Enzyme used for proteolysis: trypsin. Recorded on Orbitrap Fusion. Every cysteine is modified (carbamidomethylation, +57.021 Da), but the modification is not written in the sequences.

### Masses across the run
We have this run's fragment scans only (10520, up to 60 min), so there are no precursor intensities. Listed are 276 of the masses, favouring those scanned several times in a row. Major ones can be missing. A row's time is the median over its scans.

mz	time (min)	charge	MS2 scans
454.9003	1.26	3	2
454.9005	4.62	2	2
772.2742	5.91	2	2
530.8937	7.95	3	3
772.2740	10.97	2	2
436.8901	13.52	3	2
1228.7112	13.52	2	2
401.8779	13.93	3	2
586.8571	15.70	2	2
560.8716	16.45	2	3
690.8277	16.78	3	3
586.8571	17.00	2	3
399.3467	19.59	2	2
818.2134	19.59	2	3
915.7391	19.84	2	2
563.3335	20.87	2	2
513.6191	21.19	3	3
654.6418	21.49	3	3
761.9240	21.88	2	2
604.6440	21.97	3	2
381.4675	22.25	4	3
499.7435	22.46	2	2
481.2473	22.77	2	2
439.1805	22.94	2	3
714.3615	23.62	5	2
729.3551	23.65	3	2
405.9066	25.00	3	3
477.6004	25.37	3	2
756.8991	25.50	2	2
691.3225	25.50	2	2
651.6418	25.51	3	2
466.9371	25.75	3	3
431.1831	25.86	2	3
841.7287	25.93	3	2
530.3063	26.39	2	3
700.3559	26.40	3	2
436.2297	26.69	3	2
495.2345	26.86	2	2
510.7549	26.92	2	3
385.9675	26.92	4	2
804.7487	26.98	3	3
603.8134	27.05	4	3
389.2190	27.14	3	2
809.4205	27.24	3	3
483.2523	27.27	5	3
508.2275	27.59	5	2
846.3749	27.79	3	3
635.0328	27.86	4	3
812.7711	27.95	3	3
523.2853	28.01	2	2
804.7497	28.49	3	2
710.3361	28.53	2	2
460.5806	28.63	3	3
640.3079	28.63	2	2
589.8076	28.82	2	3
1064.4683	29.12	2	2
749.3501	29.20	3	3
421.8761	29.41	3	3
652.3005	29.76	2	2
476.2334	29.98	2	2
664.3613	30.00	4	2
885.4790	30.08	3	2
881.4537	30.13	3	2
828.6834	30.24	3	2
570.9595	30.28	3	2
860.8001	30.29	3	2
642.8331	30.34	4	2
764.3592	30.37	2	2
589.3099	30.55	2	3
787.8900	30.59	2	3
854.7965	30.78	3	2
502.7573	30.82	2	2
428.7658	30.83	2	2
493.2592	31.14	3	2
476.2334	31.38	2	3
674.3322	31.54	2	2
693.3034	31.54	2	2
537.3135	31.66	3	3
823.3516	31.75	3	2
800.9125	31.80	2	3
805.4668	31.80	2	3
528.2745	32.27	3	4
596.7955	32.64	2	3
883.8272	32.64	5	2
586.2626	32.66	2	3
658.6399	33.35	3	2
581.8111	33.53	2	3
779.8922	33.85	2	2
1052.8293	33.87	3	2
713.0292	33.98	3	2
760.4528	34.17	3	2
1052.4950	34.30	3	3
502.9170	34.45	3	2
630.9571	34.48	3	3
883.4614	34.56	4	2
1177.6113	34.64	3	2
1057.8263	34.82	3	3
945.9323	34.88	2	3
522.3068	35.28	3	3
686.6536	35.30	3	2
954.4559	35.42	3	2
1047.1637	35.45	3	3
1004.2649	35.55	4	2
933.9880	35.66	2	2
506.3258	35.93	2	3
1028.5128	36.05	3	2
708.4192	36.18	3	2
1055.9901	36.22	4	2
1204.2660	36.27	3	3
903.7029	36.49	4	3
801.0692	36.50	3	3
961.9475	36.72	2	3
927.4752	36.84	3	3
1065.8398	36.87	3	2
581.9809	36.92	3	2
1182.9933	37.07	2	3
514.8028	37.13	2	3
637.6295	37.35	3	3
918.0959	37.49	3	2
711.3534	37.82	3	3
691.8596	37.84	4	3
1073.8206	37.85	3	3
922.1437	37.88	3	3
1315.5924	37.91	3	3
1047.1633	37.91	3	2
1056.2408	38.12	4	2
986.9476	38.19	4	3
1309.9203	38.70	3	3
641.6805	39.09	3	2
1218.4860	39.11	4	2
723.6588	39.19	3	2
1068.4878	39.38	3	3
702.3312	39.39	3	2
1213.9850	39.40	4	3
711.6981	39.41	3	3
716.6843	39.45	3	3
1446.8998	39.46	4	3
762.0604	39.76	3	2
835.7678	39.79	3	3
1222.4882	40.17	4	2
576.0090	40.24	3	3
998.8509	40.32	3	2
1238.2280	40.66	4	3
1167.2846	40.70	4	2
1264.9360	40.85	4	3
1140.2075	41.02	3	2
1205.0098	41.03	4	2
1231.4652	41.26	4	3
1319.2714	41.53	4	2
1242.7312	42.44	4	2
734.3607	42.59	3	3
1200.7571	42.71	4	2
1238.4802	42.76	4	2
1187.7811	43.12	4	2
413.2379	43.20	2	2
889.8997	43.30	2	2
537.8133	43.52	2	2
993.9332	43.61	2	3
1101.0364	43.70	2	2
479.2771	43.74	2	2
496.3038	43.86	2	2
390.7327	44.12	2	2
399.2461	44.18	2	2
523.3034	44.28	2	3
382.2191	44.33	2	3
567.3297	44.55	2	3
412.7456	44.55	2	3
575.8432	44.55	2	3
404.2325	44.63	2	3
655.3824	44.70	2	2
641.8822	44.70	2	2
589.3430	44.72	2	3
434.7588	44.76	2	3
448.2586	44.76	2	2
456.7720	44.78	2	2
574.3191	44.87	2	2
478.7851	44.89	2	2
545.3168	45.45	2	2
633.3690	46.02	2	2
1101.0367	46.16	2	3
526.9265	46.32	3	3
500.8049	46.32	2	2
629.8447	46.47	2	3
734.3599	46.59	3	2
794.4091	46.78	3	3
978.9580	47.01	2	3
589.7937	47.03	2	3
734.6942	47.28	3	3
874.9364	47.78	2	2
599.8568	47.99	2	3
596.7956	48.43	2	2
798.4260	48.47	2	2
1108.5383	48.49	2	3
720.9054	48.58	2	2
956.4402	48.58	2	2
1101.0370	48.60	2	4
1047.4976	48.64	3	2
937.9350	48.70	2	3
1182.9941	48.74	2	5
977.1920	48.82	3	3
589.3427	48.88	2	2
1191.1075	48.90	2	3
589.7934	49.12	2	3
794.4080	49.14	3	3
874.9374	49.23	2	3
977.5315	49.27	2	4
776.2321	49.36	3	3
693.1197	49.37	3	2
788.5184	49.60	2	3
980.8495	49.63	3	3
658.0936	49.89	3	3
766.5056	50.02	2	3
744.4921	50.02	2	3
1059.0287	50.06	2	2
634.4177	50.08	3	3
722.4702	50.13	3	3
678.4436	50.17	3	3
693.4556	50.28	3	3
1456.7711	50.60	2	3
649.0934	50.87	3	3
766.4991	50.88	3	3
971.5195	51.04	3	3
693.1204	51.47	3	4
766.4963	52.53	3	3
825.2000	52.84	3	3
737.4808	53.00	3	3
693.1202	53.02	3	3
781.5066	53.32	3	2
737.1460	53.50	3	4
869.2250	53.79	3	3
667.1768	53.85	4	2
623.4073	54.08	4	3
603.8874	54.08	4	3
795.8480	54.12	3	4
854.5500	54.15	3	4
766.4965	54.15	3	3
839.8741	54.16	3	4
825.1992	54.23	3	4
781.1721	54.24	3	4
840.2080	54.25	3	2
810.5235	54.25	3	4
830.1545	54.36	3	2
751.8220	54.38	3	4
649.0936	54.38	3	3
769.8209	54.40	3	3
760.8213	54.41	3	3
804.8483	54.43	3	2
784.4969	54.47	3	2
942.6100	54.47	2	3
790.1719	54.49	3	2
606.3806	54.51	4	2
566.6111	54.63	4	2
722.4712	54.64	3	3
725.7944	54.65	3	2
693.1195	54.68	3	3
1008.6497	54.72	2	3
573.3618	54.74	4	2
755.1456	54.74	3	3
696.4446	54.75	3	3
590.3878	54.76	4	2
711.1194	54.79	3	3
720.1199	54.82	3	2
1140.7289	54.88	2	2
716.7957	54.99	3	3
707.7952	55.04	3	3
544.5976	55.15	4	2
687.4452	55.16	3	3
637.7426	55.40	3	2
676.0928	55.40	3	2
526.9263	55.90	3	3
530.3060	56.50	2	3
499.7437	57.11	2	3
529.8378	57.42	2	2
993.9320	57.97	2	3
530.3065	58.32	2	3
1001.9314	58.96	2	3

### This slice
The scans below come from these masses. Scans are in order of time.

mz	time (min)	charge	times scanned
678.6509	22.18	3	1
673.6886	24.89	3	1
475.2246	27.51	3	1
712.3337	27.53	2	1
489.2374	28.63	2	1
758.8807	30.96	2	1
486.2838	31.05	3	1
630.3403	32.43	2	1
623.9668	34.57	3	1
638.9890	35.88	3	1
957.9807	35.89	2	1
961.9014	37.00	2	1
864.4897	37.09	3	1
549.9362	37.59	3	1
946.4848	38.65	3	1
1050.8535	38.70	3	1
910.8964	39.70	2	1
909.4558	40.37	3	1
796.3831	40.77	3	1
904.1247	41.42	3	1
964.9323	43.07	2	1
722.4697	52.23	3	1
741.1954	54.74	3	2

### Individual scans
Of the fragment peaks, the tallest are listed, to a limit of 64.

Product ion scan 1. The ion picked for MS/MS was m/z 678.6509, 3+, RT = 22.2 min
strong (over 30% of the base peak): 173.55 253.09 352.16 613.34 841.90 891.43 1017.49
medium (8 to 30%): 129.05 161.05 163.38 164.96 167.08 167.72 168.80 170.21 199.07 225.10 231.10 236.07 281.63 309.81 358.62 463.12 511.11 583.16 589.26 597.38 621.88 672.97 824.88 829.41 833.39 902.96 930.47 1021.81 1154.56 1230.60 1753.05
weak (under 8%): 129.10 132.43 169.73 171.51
Peaks accounted for: 613.34 [y5]; 829.41 [y7 +TD]; 930.47 [y8 +T]; 1017.49 [y9 +S]; 1154.56 [y10 +H]; 841.90 [y15++]; 891.43 [y16++ +V]; 253.09 [b2 +DH]; 352.16 [b3 +V]; 833.39 [y15-NH3++]; 225.10 [a2]; 672.97 [precursor-NH3+++]
Ranking: {"DHVGQNTQHSTTDSHISR[+14.0157]": "30%", "DHVGQNTQHSTTD[+14.0157]SHISR": "5%"}

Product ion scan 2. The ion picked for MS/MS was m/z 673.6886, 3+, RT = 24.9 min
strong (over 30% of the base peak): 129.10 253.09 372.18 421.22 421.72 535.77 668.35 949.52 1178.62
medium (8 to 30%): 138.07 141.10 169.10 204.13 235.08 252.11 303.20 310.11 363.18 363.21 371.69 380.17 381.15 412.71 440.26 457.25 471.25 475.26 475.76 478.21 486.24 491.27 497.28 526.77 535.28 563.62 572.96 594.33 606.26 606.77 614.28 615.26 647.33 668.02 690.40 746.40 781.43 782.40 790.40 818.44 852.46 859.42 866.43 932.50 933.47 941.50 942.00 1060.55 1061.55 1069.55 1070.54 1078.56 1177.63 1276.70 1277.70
Peaks accounted for: 204.13 [y2 +GK]; 303.20 [y3 +V]; 440.26 [y4 +H]; 497.28 [y5 +G]; 668.35 [y7 +GN]; 781.43 [y8 +L]; 852.46 [y9 +A]; 949.52 [y10 +P]; 475.26 [y10++]; 1078.56 [y11 +E]; 1177.63 [y12 +V]; 1276.70 [y13 +V]; 253.09 [b2 +HN[+0.9840]]; 310.11 [b3 +G]; 381.15 [b4 +A]; 478.21 [b5 +P]; 615.26 [b6 +H]; 372.18 [b7++ +K]; 421.72 [b8++ +V]; 941.50 [b9 +V]; 471.25 [b9++]; 1070.54 [b10 +E]; 535.77 [b10++]; 790.40 [b16++]; 129.10 [y1-H2O]; 932.50 [y10-NH3]; 1060.55 [y11-H2O]; 1061.55 [y11-NH3]; 235.08 [b2-H2O]; 363.18 [b7-H2O++]; 412.71 [b8-H2O++]; 526.77 [b10-H2O++]; 668.02 [precursor-NH3+++]; 141.10 [internal-AP-CO]; 169.10 [internal-AP]; 363.21 [internal-PHK]; 1277.70 [y13 isotope]
Ranking: {"HN[+0.9840]GAPHKVVEPALGNGHVGK": "95%"}

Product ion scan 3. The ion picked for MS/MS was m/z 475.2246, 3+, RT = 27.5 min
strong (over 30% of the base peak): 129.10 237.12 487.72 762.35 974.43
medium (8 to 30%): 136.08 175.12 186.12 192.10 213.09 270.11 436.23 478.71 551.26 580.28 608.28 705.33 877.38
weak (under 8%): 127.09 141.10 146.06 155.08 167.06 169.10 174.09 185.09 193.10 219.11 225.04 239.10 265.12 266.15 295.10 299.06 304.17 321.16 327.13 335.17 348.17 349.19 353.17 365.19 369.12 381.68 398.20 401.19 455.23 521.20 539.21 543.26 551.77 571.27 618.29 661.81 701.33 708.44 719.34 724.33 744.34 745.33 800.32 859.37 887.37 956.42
Peaks accounted for: 175.12 [y1 +R]; 365.19 [y2 +W[+3.9949]]; 436.23 [y3 +A]; 551.26 [y4 +D]; 608.28 [y5 +G]; 705.33 [y6 +P]; 353.17 [y6++]; 762.35 [y7 +G]; 381.68 [y7++]; 877.38 [y8 +D]; 974.43 [y9 +P]; 487.72 [y9++]; 551.77 [y10++ +K]; 580.28 [y11++ +G]; 661.81 [y12++ +Y]; 265.12 [b2 +TY]; 719.34 [b7]; 348.17 [y2-NH3]; 744.34 [y7-H2O]; 745.33 [y7-NH3]; 859.37 [y8-H2O]; 956.42 [y9-H2O]; 478.71 [y9-H2O++]; 571.27 [y11-H2O++]; 701.33 [b7-H2O]; 237.12 [a2]; 127.09 [internal-GP-CO]; 155.08 [internal-GP]; 185.09 [internal-PD-CO]; 186.12 [internal-GK]; 213.09 [internal-PD]; 270.11 [internal-PDG]; 327.13 [internal-DGPG]; 349.19 [internal-YGK]; 398.20 [internal-GKPD]; 539.21 [internal-PDGPGD]; 136.08 [Y immonium]
Ranking: {"TYGKPDGPGDAW[+3.9949]R": "90%"}

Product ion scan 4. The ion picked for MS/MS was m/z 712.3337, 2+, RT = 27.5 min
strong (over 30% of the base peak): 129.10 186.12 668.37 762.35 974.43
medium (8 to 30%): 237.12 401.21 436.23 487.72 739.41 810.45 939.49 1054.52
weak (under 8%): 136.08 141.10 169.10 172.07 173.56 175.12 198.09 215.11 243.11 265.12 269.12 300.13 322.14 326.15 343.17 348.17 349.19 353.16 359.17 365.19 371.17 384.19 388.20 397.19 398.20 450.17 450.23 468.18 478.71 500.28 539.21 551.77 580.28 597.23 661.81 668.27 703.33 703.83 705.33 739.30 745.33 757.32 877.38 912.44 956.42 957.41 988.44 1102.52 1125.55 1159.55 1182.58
The same neutral mass as scan 3, at another charge and at about the same time. The peaks in common include scan 3's y6, y7, y8, y9, y9++, y10++, y11++ and y12++.
Peaks accounted for: 175.12 [y1 +R]; 365.19 [y2 +W[+3.9949]]; 436.23 [y3 +A]; 705.33 [y6 +PGD]; 762.35 [y7 +G]; 877.38 [y8 +D]; 974.43 [y9 +P]; 487.72 [y9++]; 1102.52 [y10 +K]; 551.77 [y10++]; 1159.55 [y11 +G]; 580.28 [y11++]; 661.81 [y12++ +Y]; 265.12 [b2 +TY]; 322.14 [b3 +G]; 450.23 [b4 +K]; 988.44 [b10]; 348.17 [y2-NH3]; 745.33 [y7-NH3]; 956.42 [y9-H2O]; 957.41 [y9-NH3]; 478.71 [y9-H2O++]; 237.12 [a2]; 703.33 [precursor-H2O++]; 186.12 [internal-GK]; 349.19 [internal-YGK]; 398.20 [internal-GKPD]; 539.21 [internal-PDGPGD]; 136.08 [Y immonium]
Ranking: {"TYGKPDGPGDAW[+3.9949]R": "90%"}

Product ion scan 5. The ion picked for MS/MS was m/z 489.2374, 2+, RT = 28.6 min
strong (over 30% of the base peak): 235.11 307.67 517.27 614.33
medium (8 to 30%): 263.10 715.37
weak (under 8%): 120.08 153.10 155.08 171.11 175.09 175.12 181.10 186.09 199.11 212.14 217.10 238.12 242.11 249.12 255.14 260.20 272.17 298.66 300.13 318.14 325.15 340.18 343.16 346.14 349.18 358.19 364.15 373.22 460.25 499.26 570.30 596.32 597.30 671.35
Peaks accounted for: 175.12 [y1 +R]; 272.17 [y2 +P]; 373.22 [y3 +T]; 460.25 [y4 +S]; 517.27 [y5 +G]; 614.33 [y6 +P]; 307.67 [y6++]; 715.37 [y7 +T]; 358.19 [y7++]; 263.10 [b2 +DF]; 364.15 [b3 +T]; 255.14 [y2-NH3]; 499.26 [y5-H2O]; 596.32 [y6-H2O]; 597.30 [y6-NH3]; 298.66 [y6-H2O++]; 349.18 [y7-H2O++]; 346.14 [b3-H2O]; 235.11 [a2]; 155.08 [internal-PG]; 171.11 [internal-TP-CO]; 181.10 [internal-TP-H2O]; 199.11 [internal-TP]; 242.11 [internal-PGS]; 249.12 [internal-FT]; 343.16 [internal-TPGS]; 120.08 [F immonium]
Ranking: {"DFTPGSTPR": "99%"}

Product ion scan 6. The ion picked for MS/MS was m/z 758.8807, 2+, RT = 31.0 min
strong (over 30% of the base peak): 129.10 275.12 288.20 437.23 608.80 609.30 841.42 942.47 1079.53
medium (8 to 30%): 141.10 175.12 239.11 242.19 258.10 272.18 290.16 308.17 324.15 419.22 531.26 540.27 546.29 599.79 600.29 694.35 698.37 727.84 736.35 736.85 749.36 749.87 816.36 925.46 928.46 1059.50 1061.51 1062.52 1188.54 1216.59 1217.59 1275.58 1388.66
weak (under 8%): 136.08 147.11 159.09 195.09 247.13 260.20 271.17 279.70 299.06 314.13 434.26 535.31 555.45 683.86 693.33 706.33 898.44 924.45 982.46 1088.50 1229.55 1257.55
Peaks accounted for: 147.11 [y1 +K]; 260.20 [y2 +L]; 434.26 [y4 +SS]; 535.31 [y5 +T]; 698.37 [y6 +Y]; 928.46 [y8 +TE]; 1059.50 [y9 +M]; 1188.54 [y10 +E]; 1275.58 [y11 +S]; 1388.66 [y12 +L]; 242.19 [b2 +KL]; 982.46 [b8]; 1257.55 [b11 +TSS]; 129.10 [y1-H2O]; 749.87 [precursor-H2O++]; 136.08 [Y immonium]
Ranking: {"KLSEMTEYTSSLK": "90%"}

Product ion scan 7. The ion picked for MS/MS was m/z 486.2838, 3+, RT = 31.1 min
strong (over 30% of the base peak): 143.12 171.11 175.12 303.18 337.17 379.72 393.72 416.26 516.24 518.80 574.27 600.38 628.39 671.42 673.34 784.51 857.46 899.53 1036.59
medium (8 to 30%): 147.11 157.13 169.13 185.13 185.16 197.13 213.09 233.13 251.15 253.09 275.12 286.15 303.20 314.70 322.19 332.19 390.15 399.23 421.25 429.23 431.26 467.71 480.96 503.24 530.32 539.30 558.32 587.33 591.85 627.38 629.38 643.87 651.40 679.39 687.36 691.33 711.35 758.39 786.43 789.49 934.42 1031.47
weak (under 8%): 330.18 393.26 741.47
Peaks accounted for: 175.12 [y1 +R]; 303.18 [y2 +Q]; 416.26 [y3 +L]; 600.38 [y5 +LA]; 671.42 [y6 +A]; 784.51 [y7 +L]; 899.53 [y8 +D]; 1036.59 [y9 +H]; 518.80 [y9++]; 587.33 [y10++ +H]; 643.87 [y11++ +L]; 679.39 [y12++ +A]; 171.11 [b2 +VA]; 421.25 [b4 +LH]; 558.32 [b5 +H]; 673.34 [b6 +D]; 337.17 [b6++]; 786.43 [b7 +L]; 393.72 [b7++]; 857.46 [b8 +A]; 429.23 [b8++]; 286.15 [y2-NH3]; 399.23 [y3-NH3]; 143.12 [a2]; 393.26 [a4]; 530.32 [a5]; 157.13 [internal-AL-CO]; 185.13 [internal-AL]; 251.15 [internal-LH]; 253.09 [internal-HD]; 275.12 [internal-HH]; 322.19 [internal-ALH]; 390.15 [internal-HHD]; 503.24 [internal-LHHD]
Ranking: {"VALHHDLALALQR": "99%"}

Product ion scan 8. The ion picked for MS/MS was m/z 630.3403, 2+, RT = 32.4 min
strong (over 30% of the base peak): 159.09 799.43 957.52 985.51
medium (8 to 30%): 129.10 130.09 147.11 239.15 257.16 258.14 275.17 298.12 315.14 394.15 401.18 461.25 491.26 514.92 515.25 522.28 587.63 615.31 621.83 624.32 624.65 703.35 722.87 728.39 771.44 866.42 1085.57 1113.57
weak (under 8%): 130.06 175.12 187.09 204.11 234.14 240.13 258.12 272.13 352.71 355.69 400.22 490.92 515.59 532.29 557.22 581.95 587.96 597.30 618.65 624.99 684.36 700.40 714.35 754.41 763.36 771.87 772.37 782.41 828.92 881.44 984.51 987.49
Peaks accounted for: 147.11 [y1 +K]; 275.17 [y2 +Q]; 461.25 [y3 +W]; 532.29 [y4 +A]; 272.13 [b2 +RD]; 401.18 [b3 +E]; 615.31 [b5 +IT]; 728.39 [b6 +L]; 799.43 [b7 +A]; 400.22 [b7++]; 985.51 [b8 +W]; 1113.57 [b9 +Q]; 129.10 [y1-H2O]; 130.09 [y1-NH3]; 257.16 [y2-H2O]; 258.14 [y2-NH3]; 1085.57 [y9-H2O]; 597.30 [b5-H2O]; 355.69 [b6-H2O++]; 782.41 [b7-NH3]; 700.40 [a6]; 771.44 [a7]; 957.52 [a8]; 621.83 [precursor-NH3++]; 258.12 [internal-AW]; 315.14 [internal-WQ]; 159.09 [W immonium]
Ranking: {"RDEITLAWQK": "99%"}

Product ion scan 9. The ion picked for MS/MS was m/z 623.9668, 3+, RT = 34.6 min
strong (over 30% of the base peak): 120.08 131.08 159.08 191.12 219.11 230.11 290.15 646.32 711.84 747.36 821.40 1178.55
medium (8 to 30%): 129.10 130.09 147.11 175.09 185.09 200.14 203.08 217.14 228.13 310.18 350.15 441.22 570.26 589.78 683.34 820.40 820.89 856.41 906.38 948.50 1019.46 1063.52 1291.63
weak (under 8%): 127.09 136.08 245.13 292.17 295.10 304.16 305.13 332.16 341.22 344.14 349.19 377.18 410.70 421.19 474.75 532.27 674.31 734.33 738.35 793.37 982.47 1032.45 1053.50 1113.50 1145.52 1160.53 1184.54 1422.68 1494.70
Peaks accounted for: 147.11 [y1 +K]; 310.18 [y2 +Y]; 441.22 [y3 +M]; 570.26 [y4 +E]; 683.34 [y5 +L]; 820.40 [y6 +H]; 410.70 [y6++]; 948.50 [y7 +K]; 474.75 [y7++]; 1063.52 [y8 +D]; 532.27 [y8++]; 1178.55 [y9 +D]; 589.78 [y9++]; 1291.63 [y10 +I]; 646.32 [y10++]; 1422.68 [y11 +M]; 711.84 [y11++]; 747.36 [y12++ +A]; 820.89 [y13++ +F]; 856.41 [y14++ +A]; 159.08 [b2 +SA]; 230.11 [b3 +A]; 377.18 [b4 +F]; 129.10 [y1-H2O]; 130.09 [y1-NH3]; 292.17 [y2-H2O]; 738.35 [y12-H2O++]; 131.08 [a2]; 349.19 [a4]; 175.09 [internal-AM-CO]; 191.12 [internal-AF-CO]; 203.08 [internal-AM]; 217.14 [internal-MI-CO]; 219.11 [internal-AF]; 245.13 [internal-MI]; 290.15 [internal-AAF]; 344.14 [internal-IDD]; 350.15 [internal-FAM]; 421.19 [internal-AFAM]; 120.08 [F immonium]; 136.08 [Y immonium]; 821.40 [y13++ isotope]
Ranking: {"SAAFAMIDDKHLEMYK": "99%"}

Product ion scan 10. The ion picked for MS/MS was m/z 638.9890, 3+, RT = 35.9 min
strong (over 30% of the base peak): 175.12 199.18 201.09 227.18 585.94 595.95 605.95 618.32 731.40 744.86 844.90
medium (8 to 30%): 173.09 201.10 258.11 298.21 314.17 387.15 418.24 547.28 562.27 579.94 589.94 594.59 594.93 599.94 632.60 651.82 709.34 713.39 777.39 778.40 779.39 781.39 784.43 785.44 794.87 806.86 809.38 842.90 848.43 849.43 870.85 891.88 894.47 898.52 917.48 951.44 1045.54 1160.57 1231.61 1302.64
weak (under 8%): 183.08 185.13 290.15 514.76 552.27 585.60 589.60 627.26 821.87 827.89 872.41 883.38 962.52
Peaks accounted for: 175.12 [y1 +R]; 290.15 [y2 +D]; 418.24 [y3 +K]; 547.28 [y4 +E]; 618.32 [y5 +A]; 731.40 [y6 +I]; 917.48 [y7 +W]; 1045.54 [y8 +Q]; 1160.57 [y9 +D]; 1231.61 [y10 +A]; 1302.64 [y11 +A]; 651.82 [y11++]; 709.34 [y12++ +D]; 744.86 [y13++ +A]; 809.38 [y14++ +E]; 844.90 [y15++ +A]; 227.18 [b2 +LL]; 298.21 [b3 +A]; 713.39 [y6-H2O]; 514.76 [y8-NH3++]; 199.18 [a2]; 173.09 [internal-AE-CO]; 183.08 [internal-AE-H2O]; 185.13 [internal-LA]; 201.09 [internal-AE]; 258.11 [internal-ADA]; 314.17 [internal-LAE]; 387.15 [internal-AEAD]
Ranking: {"LLAEADAADQWIAEKDR": "99%"}

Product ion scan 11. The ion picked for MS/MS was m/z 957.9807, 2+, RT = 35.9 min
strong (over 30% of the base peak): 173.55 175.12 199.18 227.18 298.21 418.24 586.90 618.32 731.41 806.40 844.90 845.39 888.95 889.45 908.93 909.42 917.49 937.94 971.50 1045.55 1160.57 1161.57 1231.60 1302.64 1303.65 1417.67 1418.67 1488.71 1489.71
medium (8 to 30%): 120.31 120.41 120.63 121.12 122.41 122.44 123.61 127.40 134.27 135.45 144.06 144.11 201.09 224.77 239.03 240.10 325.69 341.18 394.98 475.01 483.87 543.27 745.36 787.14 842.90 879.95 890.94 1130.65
The same neutral mass as scan 10, in a different charge state and at about the same time. Shared peaks include scan 10's y5, y6, y7, y8, y9, y10, y11 and y15++.
Peaks accounted for: 175.12 [y1 +R]; 418.24 [y3 +KD]; 618.32 [y5 +AE]; 731.41 [y6 +I]; 917.49 [y7 +W]; 1045.55 [y8 +Q]; 1160.57 [y9 +D]; 1231.60 [y10 +A]; 1302.64 [y11 +A]; 1417.67 [y12 +D]; 1488.71 [y13 +A]; 844.90 [y15++ +AE]; 227.18 [b2 +LL]; 298.21 [b3 +A]; 199.18 [a2]; 1303.65 [y11 isotope]; 1418.67 [y12 isotope]; 1489.71 [y13 isotope]
Ranking: {"LLAEADAADQWIAEKDR": "99%"}

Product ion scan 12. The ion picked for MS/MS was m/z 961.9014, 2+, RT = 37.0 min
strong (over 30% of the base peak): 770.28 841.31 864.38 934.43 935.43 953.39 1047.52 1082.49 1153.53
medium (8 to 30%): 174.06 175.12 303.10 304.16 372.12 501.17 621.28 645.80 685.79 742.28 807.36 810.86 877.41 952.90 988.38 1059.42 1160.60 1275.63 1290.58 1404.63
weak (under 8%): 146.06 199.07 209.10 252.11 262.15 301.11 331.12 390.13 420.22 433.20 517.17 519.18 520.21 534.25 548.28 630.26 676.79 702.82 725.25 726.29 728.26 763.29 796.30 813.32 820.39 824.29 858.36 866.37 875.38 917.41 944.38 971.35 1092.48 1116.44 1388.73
Peaks accounted for: none
Ranking: not identified
A peptide near this m/z would explain some peaks: DQGSM[+15.9949]LDLIGGGSQQSASR [z=2] - 175.12 [y1]; 262.15 [y2]; 301.11 [b3]; 420.22 [y4]; 548.28 [y5]; 763.29 [b7]; 820.39 [y8]; 877.41 [y9]; 934.43 [y10]; 1047.52 [y11]; 1160.60 [y12]; 1275.63 [y13]

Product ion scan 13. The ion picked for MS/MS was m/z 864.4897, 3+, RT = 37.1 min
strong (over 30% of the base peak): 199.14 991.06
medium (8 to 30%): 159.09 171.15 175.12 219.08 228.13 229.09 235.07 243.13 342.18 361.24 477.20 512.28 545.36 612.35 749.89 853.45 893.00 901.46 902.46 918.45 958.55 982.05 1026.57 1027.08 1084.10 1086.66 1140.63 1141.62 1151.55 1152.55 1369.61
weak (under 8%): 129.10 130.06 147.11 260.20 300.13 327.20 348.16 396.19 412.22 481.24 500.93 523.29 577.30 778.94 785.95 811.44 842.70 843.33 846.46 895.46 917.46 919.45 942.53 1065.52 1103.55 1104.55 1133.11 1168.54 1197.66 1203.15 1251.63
Peaks accounted for: 147.11 [y1 +K]; 260.20 [y2 +L]; 361.24 [y3 +T]; 545.36 [y5 +AL]; 958.55 [y9]; 1086.66 [y10 +K]; 893.00 [y17++]; 942.53 [y18++ +V]; 991.06 [y19++ +P]; 1026.57 [y20++ +A]; 1140.63 [y22++ +NN]; 199.14 [b2 +VV]; 129.10 [y1-H2O]; 982.05 [y19-H2O++]; 523.29 [b5-NH3]; 171.15 [a2]; 300.13 [internal-NNA]; 327.20 [internal-VLN]; 342.18 [internal-LNN]; 412.22 [internal-PVGSA]; 1027.08 [y20++ isotope]
Ranking: {"VVLNNAPVGSANQQIKDNALALTLK": "99%"}
Looks chimeric with: SM[+15.9949]LEVSYPMENGVVR [z=2] - 175.12 [y1]; 235.07 [b2]; 348.16 [b3]; 477.20 [b4]; 901.46 [y8]; 1151.55 [y10]

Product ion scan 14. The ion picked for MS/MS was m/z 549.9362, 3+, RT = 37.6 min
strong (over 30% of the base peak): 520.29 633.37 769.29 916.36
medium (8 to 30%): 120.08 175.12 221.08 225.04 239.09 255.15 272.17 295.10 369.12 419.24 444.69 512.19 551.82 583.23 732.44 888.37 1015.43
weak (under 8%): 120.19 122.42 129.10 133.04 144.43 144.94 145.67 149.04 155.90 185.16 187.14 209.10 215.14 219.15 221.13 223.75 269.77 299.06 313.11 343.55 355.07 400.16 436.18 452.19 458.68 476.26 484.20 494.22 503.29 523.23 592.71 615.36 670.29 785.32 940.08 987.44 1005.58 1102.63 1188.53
Peaks accounted for: 175.12 [y1 +R]; 272.17 [y2 +P]; 419.24 [y3 +F]; 520.29 [y4 +T]; 633.37 [y5 +I]; 732.44 [y6 +V]; 512.19 [b4]; 583.23 [b5 +A]; 769.29 [b7 +GE]; 916.36 [b8 +F]; 458.68 [b8++]; 1015.43 [b9 +V]; 255.15 [y2-NH3]; 615.36 [y5-H2O]; 484.20 [a4]; 888.37 [a8]; 987.44 [a9]; 187.14 [internal-IT-CO]; 209.10 [internal-HA]; 215.14 [internal-IT]; 452.19 [internal-DQHA]; 120.08 [F immonium]
Ranking: {"MDQHAGEFVITFPR": "99%"}

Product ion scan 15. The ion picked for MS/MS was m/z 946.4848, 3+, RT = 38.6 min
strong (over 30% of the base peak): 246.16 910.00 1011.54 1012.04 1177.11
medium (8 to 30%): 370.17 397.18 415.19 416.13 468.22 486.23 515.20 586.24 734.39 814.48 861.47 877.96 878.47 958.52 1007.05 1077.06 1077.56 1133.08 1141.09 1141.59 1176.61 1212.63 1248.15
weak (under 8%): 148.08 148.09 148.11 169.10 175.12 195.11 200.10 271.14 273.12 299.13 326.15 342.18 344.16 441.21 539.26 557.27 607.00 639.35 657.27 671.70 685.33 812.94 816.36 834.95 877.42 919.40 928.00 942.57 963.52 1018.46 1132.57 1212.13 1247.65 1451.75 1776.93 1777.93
Peaks accounted for: 175.12 [y1 +R]; 246.16 [y2 +A]; 734.39 [y14++]; 877.96 [y17++ +SSL]; 1011.54 [y20++ +PAV]; 1077.06 [y21++ +M]; 1141.09 [y22++ +Q]; 1176.61 [y23++ +A]; 1212.13 [y24++ +A]; 1247.65 [y25++ +A]; 273.12 [b4]; 344.16 [b5 +A]; 415.19 [b6 +A]; 486.23 [b7 +A]; 557.27 [b8 +A]; 685.33 [b9 +Q]; 816.36 [b10 +M]; 271.14 [y5-H2O++]; 1132.57 [y22-NH3++]; 326.15 [b5-H2O]; 397.18 [b6-H2O]; 468.22 [b7-H2O]; 539.26 [b8-H2O]; 200.10 [internal-GAA]; 342.18 [internal-AAAQ]; 878.47 [y17++ isotope]; 1012.04 [y20++ isotope]; 1077.56 [y21++ isotope]; 1133.08 [y22-NH3++ isotope]; 1141.59 [y22++ isotope]; 1248.15 [y25++ isotope]
Ranking: {"AGSGAAAAQMPAVSSLPSPGIFGPRPTDAR": "90%"}

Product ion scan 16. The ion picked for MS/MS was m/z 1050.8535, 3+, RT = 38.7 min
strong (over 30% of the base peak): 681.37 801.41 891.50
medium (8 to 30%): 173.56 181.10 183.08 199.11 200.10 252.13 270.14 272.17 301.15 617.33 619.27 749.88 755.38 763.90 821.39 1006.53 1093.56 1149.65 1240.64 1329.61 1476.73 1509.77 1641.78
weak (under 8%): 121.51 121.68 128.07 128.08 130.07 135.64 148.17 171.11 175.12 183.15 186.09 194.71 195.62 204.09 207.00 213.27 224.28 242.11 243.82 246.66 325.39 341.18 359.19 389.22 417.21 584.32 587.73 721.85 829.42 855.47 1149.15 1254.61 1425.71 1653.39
Peaks accounted for: 175.12 [y1 +R]; 272.17 [y2 +P]; 584.32 [y6]; 681.37 [y7 +P]; 341.18 [y7++]; 891.50 [y9 +PL]; 1006.53 [y10 +D]; 1093.56 [y11 +S]; 1240.64 [y12 +F]; 1509.77 [y15 +PTA]; 755.38 [y15++]; 1425.71 [y28++]; 200.10 [b2 +AQ]; 301.15 [b3 +T]; 1641.78 [b16]; 821.39 [b16++]; 128.08 [y2-NH3++]; 389.22 [y8-NH3++]; 183.08 [b2-NH3]; 171.11 [internal-PT-CO]; 181.10 [internal-PT-H2O]; 186.09 [internal-AN]; 199.11 [internal-PT]; 242.11 [internal-GPS]; 252.13 [internal-PGP]; 270.14 [internal-PTA]; 417.21 [internal-PTAF]; 619.27 [internal-PTAFSD]
Ranking: {"AQTSADDVVNRADANIPTAFSDPLPGPSAPR": "90%"}

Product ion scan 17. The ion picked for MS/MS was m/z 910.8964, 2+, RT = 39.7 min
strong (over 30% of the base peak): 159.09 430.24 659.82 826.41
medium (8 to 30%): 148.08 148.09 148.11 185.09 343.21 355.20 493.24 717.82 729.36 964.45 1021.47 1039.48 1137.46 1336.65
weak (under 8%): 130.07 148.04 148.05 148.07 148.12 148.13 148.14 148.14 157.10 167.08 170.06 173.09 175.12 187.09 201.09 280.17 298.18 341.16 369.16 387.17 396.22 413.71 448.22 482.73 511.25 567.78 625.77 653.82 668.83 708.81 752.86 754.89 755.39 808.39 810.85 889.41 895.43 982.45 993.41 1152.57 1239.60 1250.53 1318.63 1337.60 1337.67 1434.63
Peaks accounted for: 175.12 [y1 +R]; 343.21 [y3 +PA]; 430.24 [y4 +S]; 729.36 [y7 +PSD]; 826.41 [y8 +P]; 413.71 [y8++]; 993.41 [y9 +S[+79.9663]]; 1137.46 [y11 +GS]; 1250.53 [y12 +L]; 625.77 [y12++]; 1434.63 [y14 +PS]; 717.82 [y14++]; 810.85 [y15++ +W]; 201.09 [b2 +EA]; 387.17 [b3 +W]; 808.39 [y8-H2O]; 895.43 [y9-H3PO4]; 448.22 [y9-H3PO4++]; 982.45 [y10-H3PO4]; 1039.48 [y11-H3PO4]; 1152.57 [y12-H3PO4]; 1239.60 [y13-H3PO4]; 1336.65 [y14-H3PO4]; 668.83 [y14-H3PO4++]; 708.81 [y14-H2O++]; 369.16 [b3-H2O]; 173.09 [a2]; 157.10 [internal-PS-CO]; 167.08 [internal-PS-H2O]; 185.09 [internal-PS]; 280.17 [internal-PSL-H2O]; 298.18 [internal-PSL]; 355.20 [internal-PSLG]; 159.09 [W immonium]
Ranking: {"EAWPSLGSS[+79.9663]PPSDSPAR": "99%"}

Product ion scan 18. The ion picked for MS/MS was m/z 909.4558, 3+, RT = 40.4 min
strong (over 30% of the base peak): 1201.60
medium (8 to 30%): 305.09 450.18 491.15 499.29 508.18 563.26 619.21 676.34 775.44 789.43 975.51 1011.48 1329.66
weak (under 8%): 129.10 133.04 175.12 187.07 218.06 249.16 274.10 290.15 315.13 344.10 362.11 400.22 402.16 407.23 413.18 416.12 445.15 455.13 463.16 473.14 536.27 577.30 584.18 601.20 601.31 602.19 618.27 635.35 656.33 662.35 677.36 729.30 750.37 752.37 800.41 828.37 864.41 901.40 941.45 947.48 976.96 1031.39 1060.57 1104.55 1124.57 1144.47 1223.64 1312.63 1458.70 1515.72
Peaks accounted for: 407.23 [y3 +M[+15.9949]LK]; 536.27 [y4 +E]; 635.35 [y5 +V]; 750.37 [y6 +D]; 864.41 [y7 +N]; 1011.48 [y8 +F]; 1124.57 [y9 +I]; 1223.64 [y10 +V]; 676.34 [y11++ +Q]; 577.30 [b5]; 775.44 [b7 +VV]; 752.37 [b15++]; 129.10 [y1-H2O]; 800.41 [y7-CH4SO]; 947.48 [y8-CH4SO]; 1060.57 [y9-CH4SO]; 249.16 [a2]; 400.22 [internal-KGDV]; 133.04 [C(cam) immonium]
Ranking: {"LYKGDVVPTCGGGAQVIFNDVEM[+15.9949]LK": "90%"}

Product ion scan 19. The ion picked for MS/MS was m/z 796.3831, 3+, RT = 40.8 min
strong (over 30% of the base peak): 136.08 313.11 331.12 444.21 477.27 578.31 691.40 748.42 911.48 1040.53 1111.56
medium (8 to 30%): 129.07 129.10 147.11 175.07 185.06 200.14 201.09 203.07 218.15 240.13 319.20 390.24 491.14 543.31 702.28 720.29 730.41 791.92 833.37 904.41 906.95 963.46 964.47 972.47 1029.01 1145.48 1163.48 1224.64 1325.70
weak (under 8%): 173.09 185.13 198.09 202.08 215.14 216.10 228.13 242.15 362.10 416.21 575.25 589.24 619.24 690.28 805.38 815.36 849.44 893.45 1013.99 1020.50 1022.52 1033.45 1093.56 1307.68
Peaks accounted for: 147.11 [y1 +K]; 218.15 [y2 +A]; 319.20 [y3 +T]; 390.24 [y4 +A]; 477.27 [y5 +S]; 578.31 [y6 +T]; 691.40 [y7 +L]; 748.42 [y8 +G]; 911.48 [y9 +Y]; 1040.53 [y10 +E]; 1111.56 [y11 +A]; 1224.64 [y12 +L]; 1325.70 [y13 +T]; 791.92 [y15++ +EK]; 849.44 [y16++ +D]; 906.95 [y17++ +D]; 972.47 [y18++ +M]; 1029.01 [y19++ +L]; 203.07 [b2 +DS]; 331.12 [b3 +Q]; 444.21 [b4 +L]; 575.25 [b5 +M]; 690.28 [b6 +D]; 1163.48 [b10]; 129.10 [y1-H2O]; 200.14 [y2-H2O]; 730.41 [y8-H2O]; 1022.52 [y10-H2O]; 1093.56 [y11-H2O]; 1307.68 [y13-H2O]; 963.46 [y18-H2O++]; 1020.50 [y19-NH3++]; 185.06 [b2-H2O]; 313.11 [b3-H2O]; 1145.48 [b10-H2O]; 175.07 [a2]; 416.21 [a4]; 173.09 [internal-AT]; 185.13 [internal-LA]; 198.09 [internal-SQ-H2O]; 201.09 [internal-AE]; 215.14 [internal-TL]; 216.10 [internal-SQ]; 242.15 [internal-QL]; 362.10 [internal-MDD]; 491.14 [internal-MDDE]; 136.08 [Y immonium]
Ranking: {"DSQLMDDEKTLAEYGLTSATAK": "99%"}

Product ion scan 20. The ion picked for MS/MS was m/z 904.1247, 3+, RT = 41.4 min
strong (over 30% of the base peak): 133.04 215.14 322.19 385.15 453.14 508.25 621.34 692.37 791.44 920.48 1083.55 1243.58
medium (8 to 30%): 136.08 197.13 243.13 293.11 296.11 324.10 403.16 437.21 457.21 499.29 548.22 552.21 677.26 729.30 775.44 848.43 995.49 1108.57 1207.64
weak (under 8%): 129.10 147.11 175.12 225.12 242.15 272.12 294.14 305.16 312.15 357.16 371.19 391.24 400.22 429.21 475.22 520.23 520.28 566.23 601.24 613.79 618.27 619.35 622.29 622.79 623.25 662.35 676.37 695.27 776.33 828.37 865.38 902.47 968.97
Against scan 18, this peptide measures about 15.99 Da lighter. Shared peaks include that scan's b7. Shifted by that mass: that scan's y3 to 391.24, y4 to 520.28, y5 to 619.35, y7 to 848.43, y8 to 995.49.
Peaks accounted for: 147.11 [y1 +K]; 391.24 [y3 +ML]; 520.28 [y4 +E]; 619.35 [y5 +V]; 848.43 [y7 +ND]; 995.49 [y8 +F]; 1108.57 [y9 +I]; 1207.64 [y10 +V]; 676.37 [b6]; 775.44 [b7 +V]; 129.10 [y1-H2O]; 133.04 [C(cam) immonium]; 136.08 [Y immonium]
Ranking: {"LYKGDVVPTCGGGAQVIFNDVEMLK": "90%"}

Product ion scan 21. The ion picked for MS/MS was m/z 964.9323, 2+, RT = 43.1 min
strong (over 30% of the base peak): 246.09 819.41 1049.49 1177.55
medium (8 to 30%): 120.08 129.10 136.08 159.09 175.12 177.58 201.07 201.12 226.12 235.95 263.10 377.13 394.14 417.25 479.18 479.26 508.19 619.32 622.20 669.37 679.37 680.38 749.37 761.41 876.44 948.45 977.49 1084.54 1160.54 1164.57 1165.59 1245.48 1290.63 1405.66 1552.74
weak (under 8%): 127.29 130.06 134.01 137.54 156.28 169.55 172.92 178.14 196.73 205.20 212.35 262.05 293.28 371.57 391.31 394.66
Peaks accounted for: 175.12 [y1 +R]; 417.25 [y3 +LE]; 619.32 [y5 +AM]; 819.41 [y7 +AE]; 948.45 [y8 +E]; 1049.49 [y9 +T]; 1177.55 [y10 +Q]; 1290.63 [y11 +I]; 1405.66 [y12 +D]; 1552.74 [y13 +F]; 246.09 [b2 +MN]; 377.13 [b3 +M]; 622.20 [b5-NH3]; 263.10 [internal-FD]; 394.14 [internal-MFD]; 508.19 [internal-NMFD]; 120.08 [F immonium]
Ranking: {"MNMFDIQTEAEAMLER": "99%"}

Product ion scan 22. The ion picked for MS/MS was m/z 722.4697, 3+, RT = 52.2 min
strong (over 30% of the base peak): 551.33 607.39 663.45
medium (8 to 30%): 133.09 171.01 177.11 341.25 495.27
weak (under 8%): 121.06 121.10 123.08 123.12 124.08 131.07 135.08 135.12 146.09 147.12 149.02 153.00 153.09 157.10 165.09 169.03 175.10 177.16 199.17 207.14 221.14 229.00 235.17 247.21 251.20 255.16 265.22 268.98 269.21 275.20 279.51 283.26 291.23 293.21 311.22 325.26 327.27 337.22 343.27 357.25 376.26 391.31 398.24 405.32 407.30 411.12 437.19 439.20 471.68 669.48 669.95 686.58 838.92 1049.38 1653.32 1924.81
Peaks accounted for: none
Ranking: no reliable match

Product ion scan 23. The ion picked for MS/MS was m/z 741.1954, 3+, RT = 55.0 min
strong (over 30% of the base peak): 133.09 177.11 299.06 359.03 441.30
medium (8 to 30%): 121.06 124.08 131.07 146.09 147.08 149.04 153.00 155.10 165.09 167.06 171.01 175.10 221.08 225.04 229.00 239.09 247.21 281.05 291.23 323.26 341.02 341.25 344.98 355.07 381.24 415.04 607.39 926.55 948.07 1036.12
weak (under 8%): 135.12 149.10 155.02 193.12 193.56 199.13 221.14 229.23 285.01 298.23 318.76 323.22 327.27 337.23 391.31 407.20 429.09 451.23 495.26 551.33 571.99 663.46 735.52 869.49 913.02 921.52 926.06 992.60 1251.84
Peaks accounted for: none
Ranking: no peptide assigned

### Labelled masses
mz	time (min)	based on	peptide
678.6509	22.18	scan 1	DHVGQNTQHSTTDSHISR[+14.0157] (only a guess)
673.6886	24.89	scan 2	HN[+0.9840]GAPHKVVEPALGNGHVGK
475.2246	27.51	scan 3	TYGKPDGPGDAW[+3.9949]R
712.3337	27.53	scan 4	TYGKPDGPGDAW[+3.9949]R
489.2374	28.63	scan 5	DFTPGSTPR
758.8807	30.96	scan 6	KLSEMTEYTSSLK
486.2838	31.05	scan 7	VALHHDLALALQR
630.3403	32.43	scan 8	RDEITLAWQK
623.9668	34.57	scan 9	SAAFAMIDDKHLEMYK
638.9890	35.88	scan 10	LLAEADAADQWIAEKDR
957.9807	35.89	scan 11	LLAEADAADQWIAEKDR
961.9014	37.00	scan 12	unassigned
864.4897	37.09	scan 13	VVLNNAPVGSANQQIKDNALALTLK
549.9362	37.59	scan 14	MDQHAGEFVITFPR
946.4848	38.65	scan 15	AGSGAAAAQMPAVSSLPSPGIFGPRPTDAR
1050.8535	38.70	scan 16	AQTSADDVVNRADANIPTAFSDPLPGPSAPR
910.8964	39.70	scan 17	EAWPSLGSS[+79.9663]PPSDSPAR
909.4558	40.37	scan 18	LYKGDVVPTCGGGAQVIFNDVEM[+15.9949]LK
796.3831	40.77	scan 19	DSQLMDDEKTLAEYGLTSATAK
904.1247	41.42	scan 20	LYKGDVVPTCGGGAQVIFNDVEMLK
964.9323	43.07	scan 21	MNMFDIQTEAEAMLER
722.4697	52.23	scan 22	unassigned
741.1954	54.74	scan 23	unassigned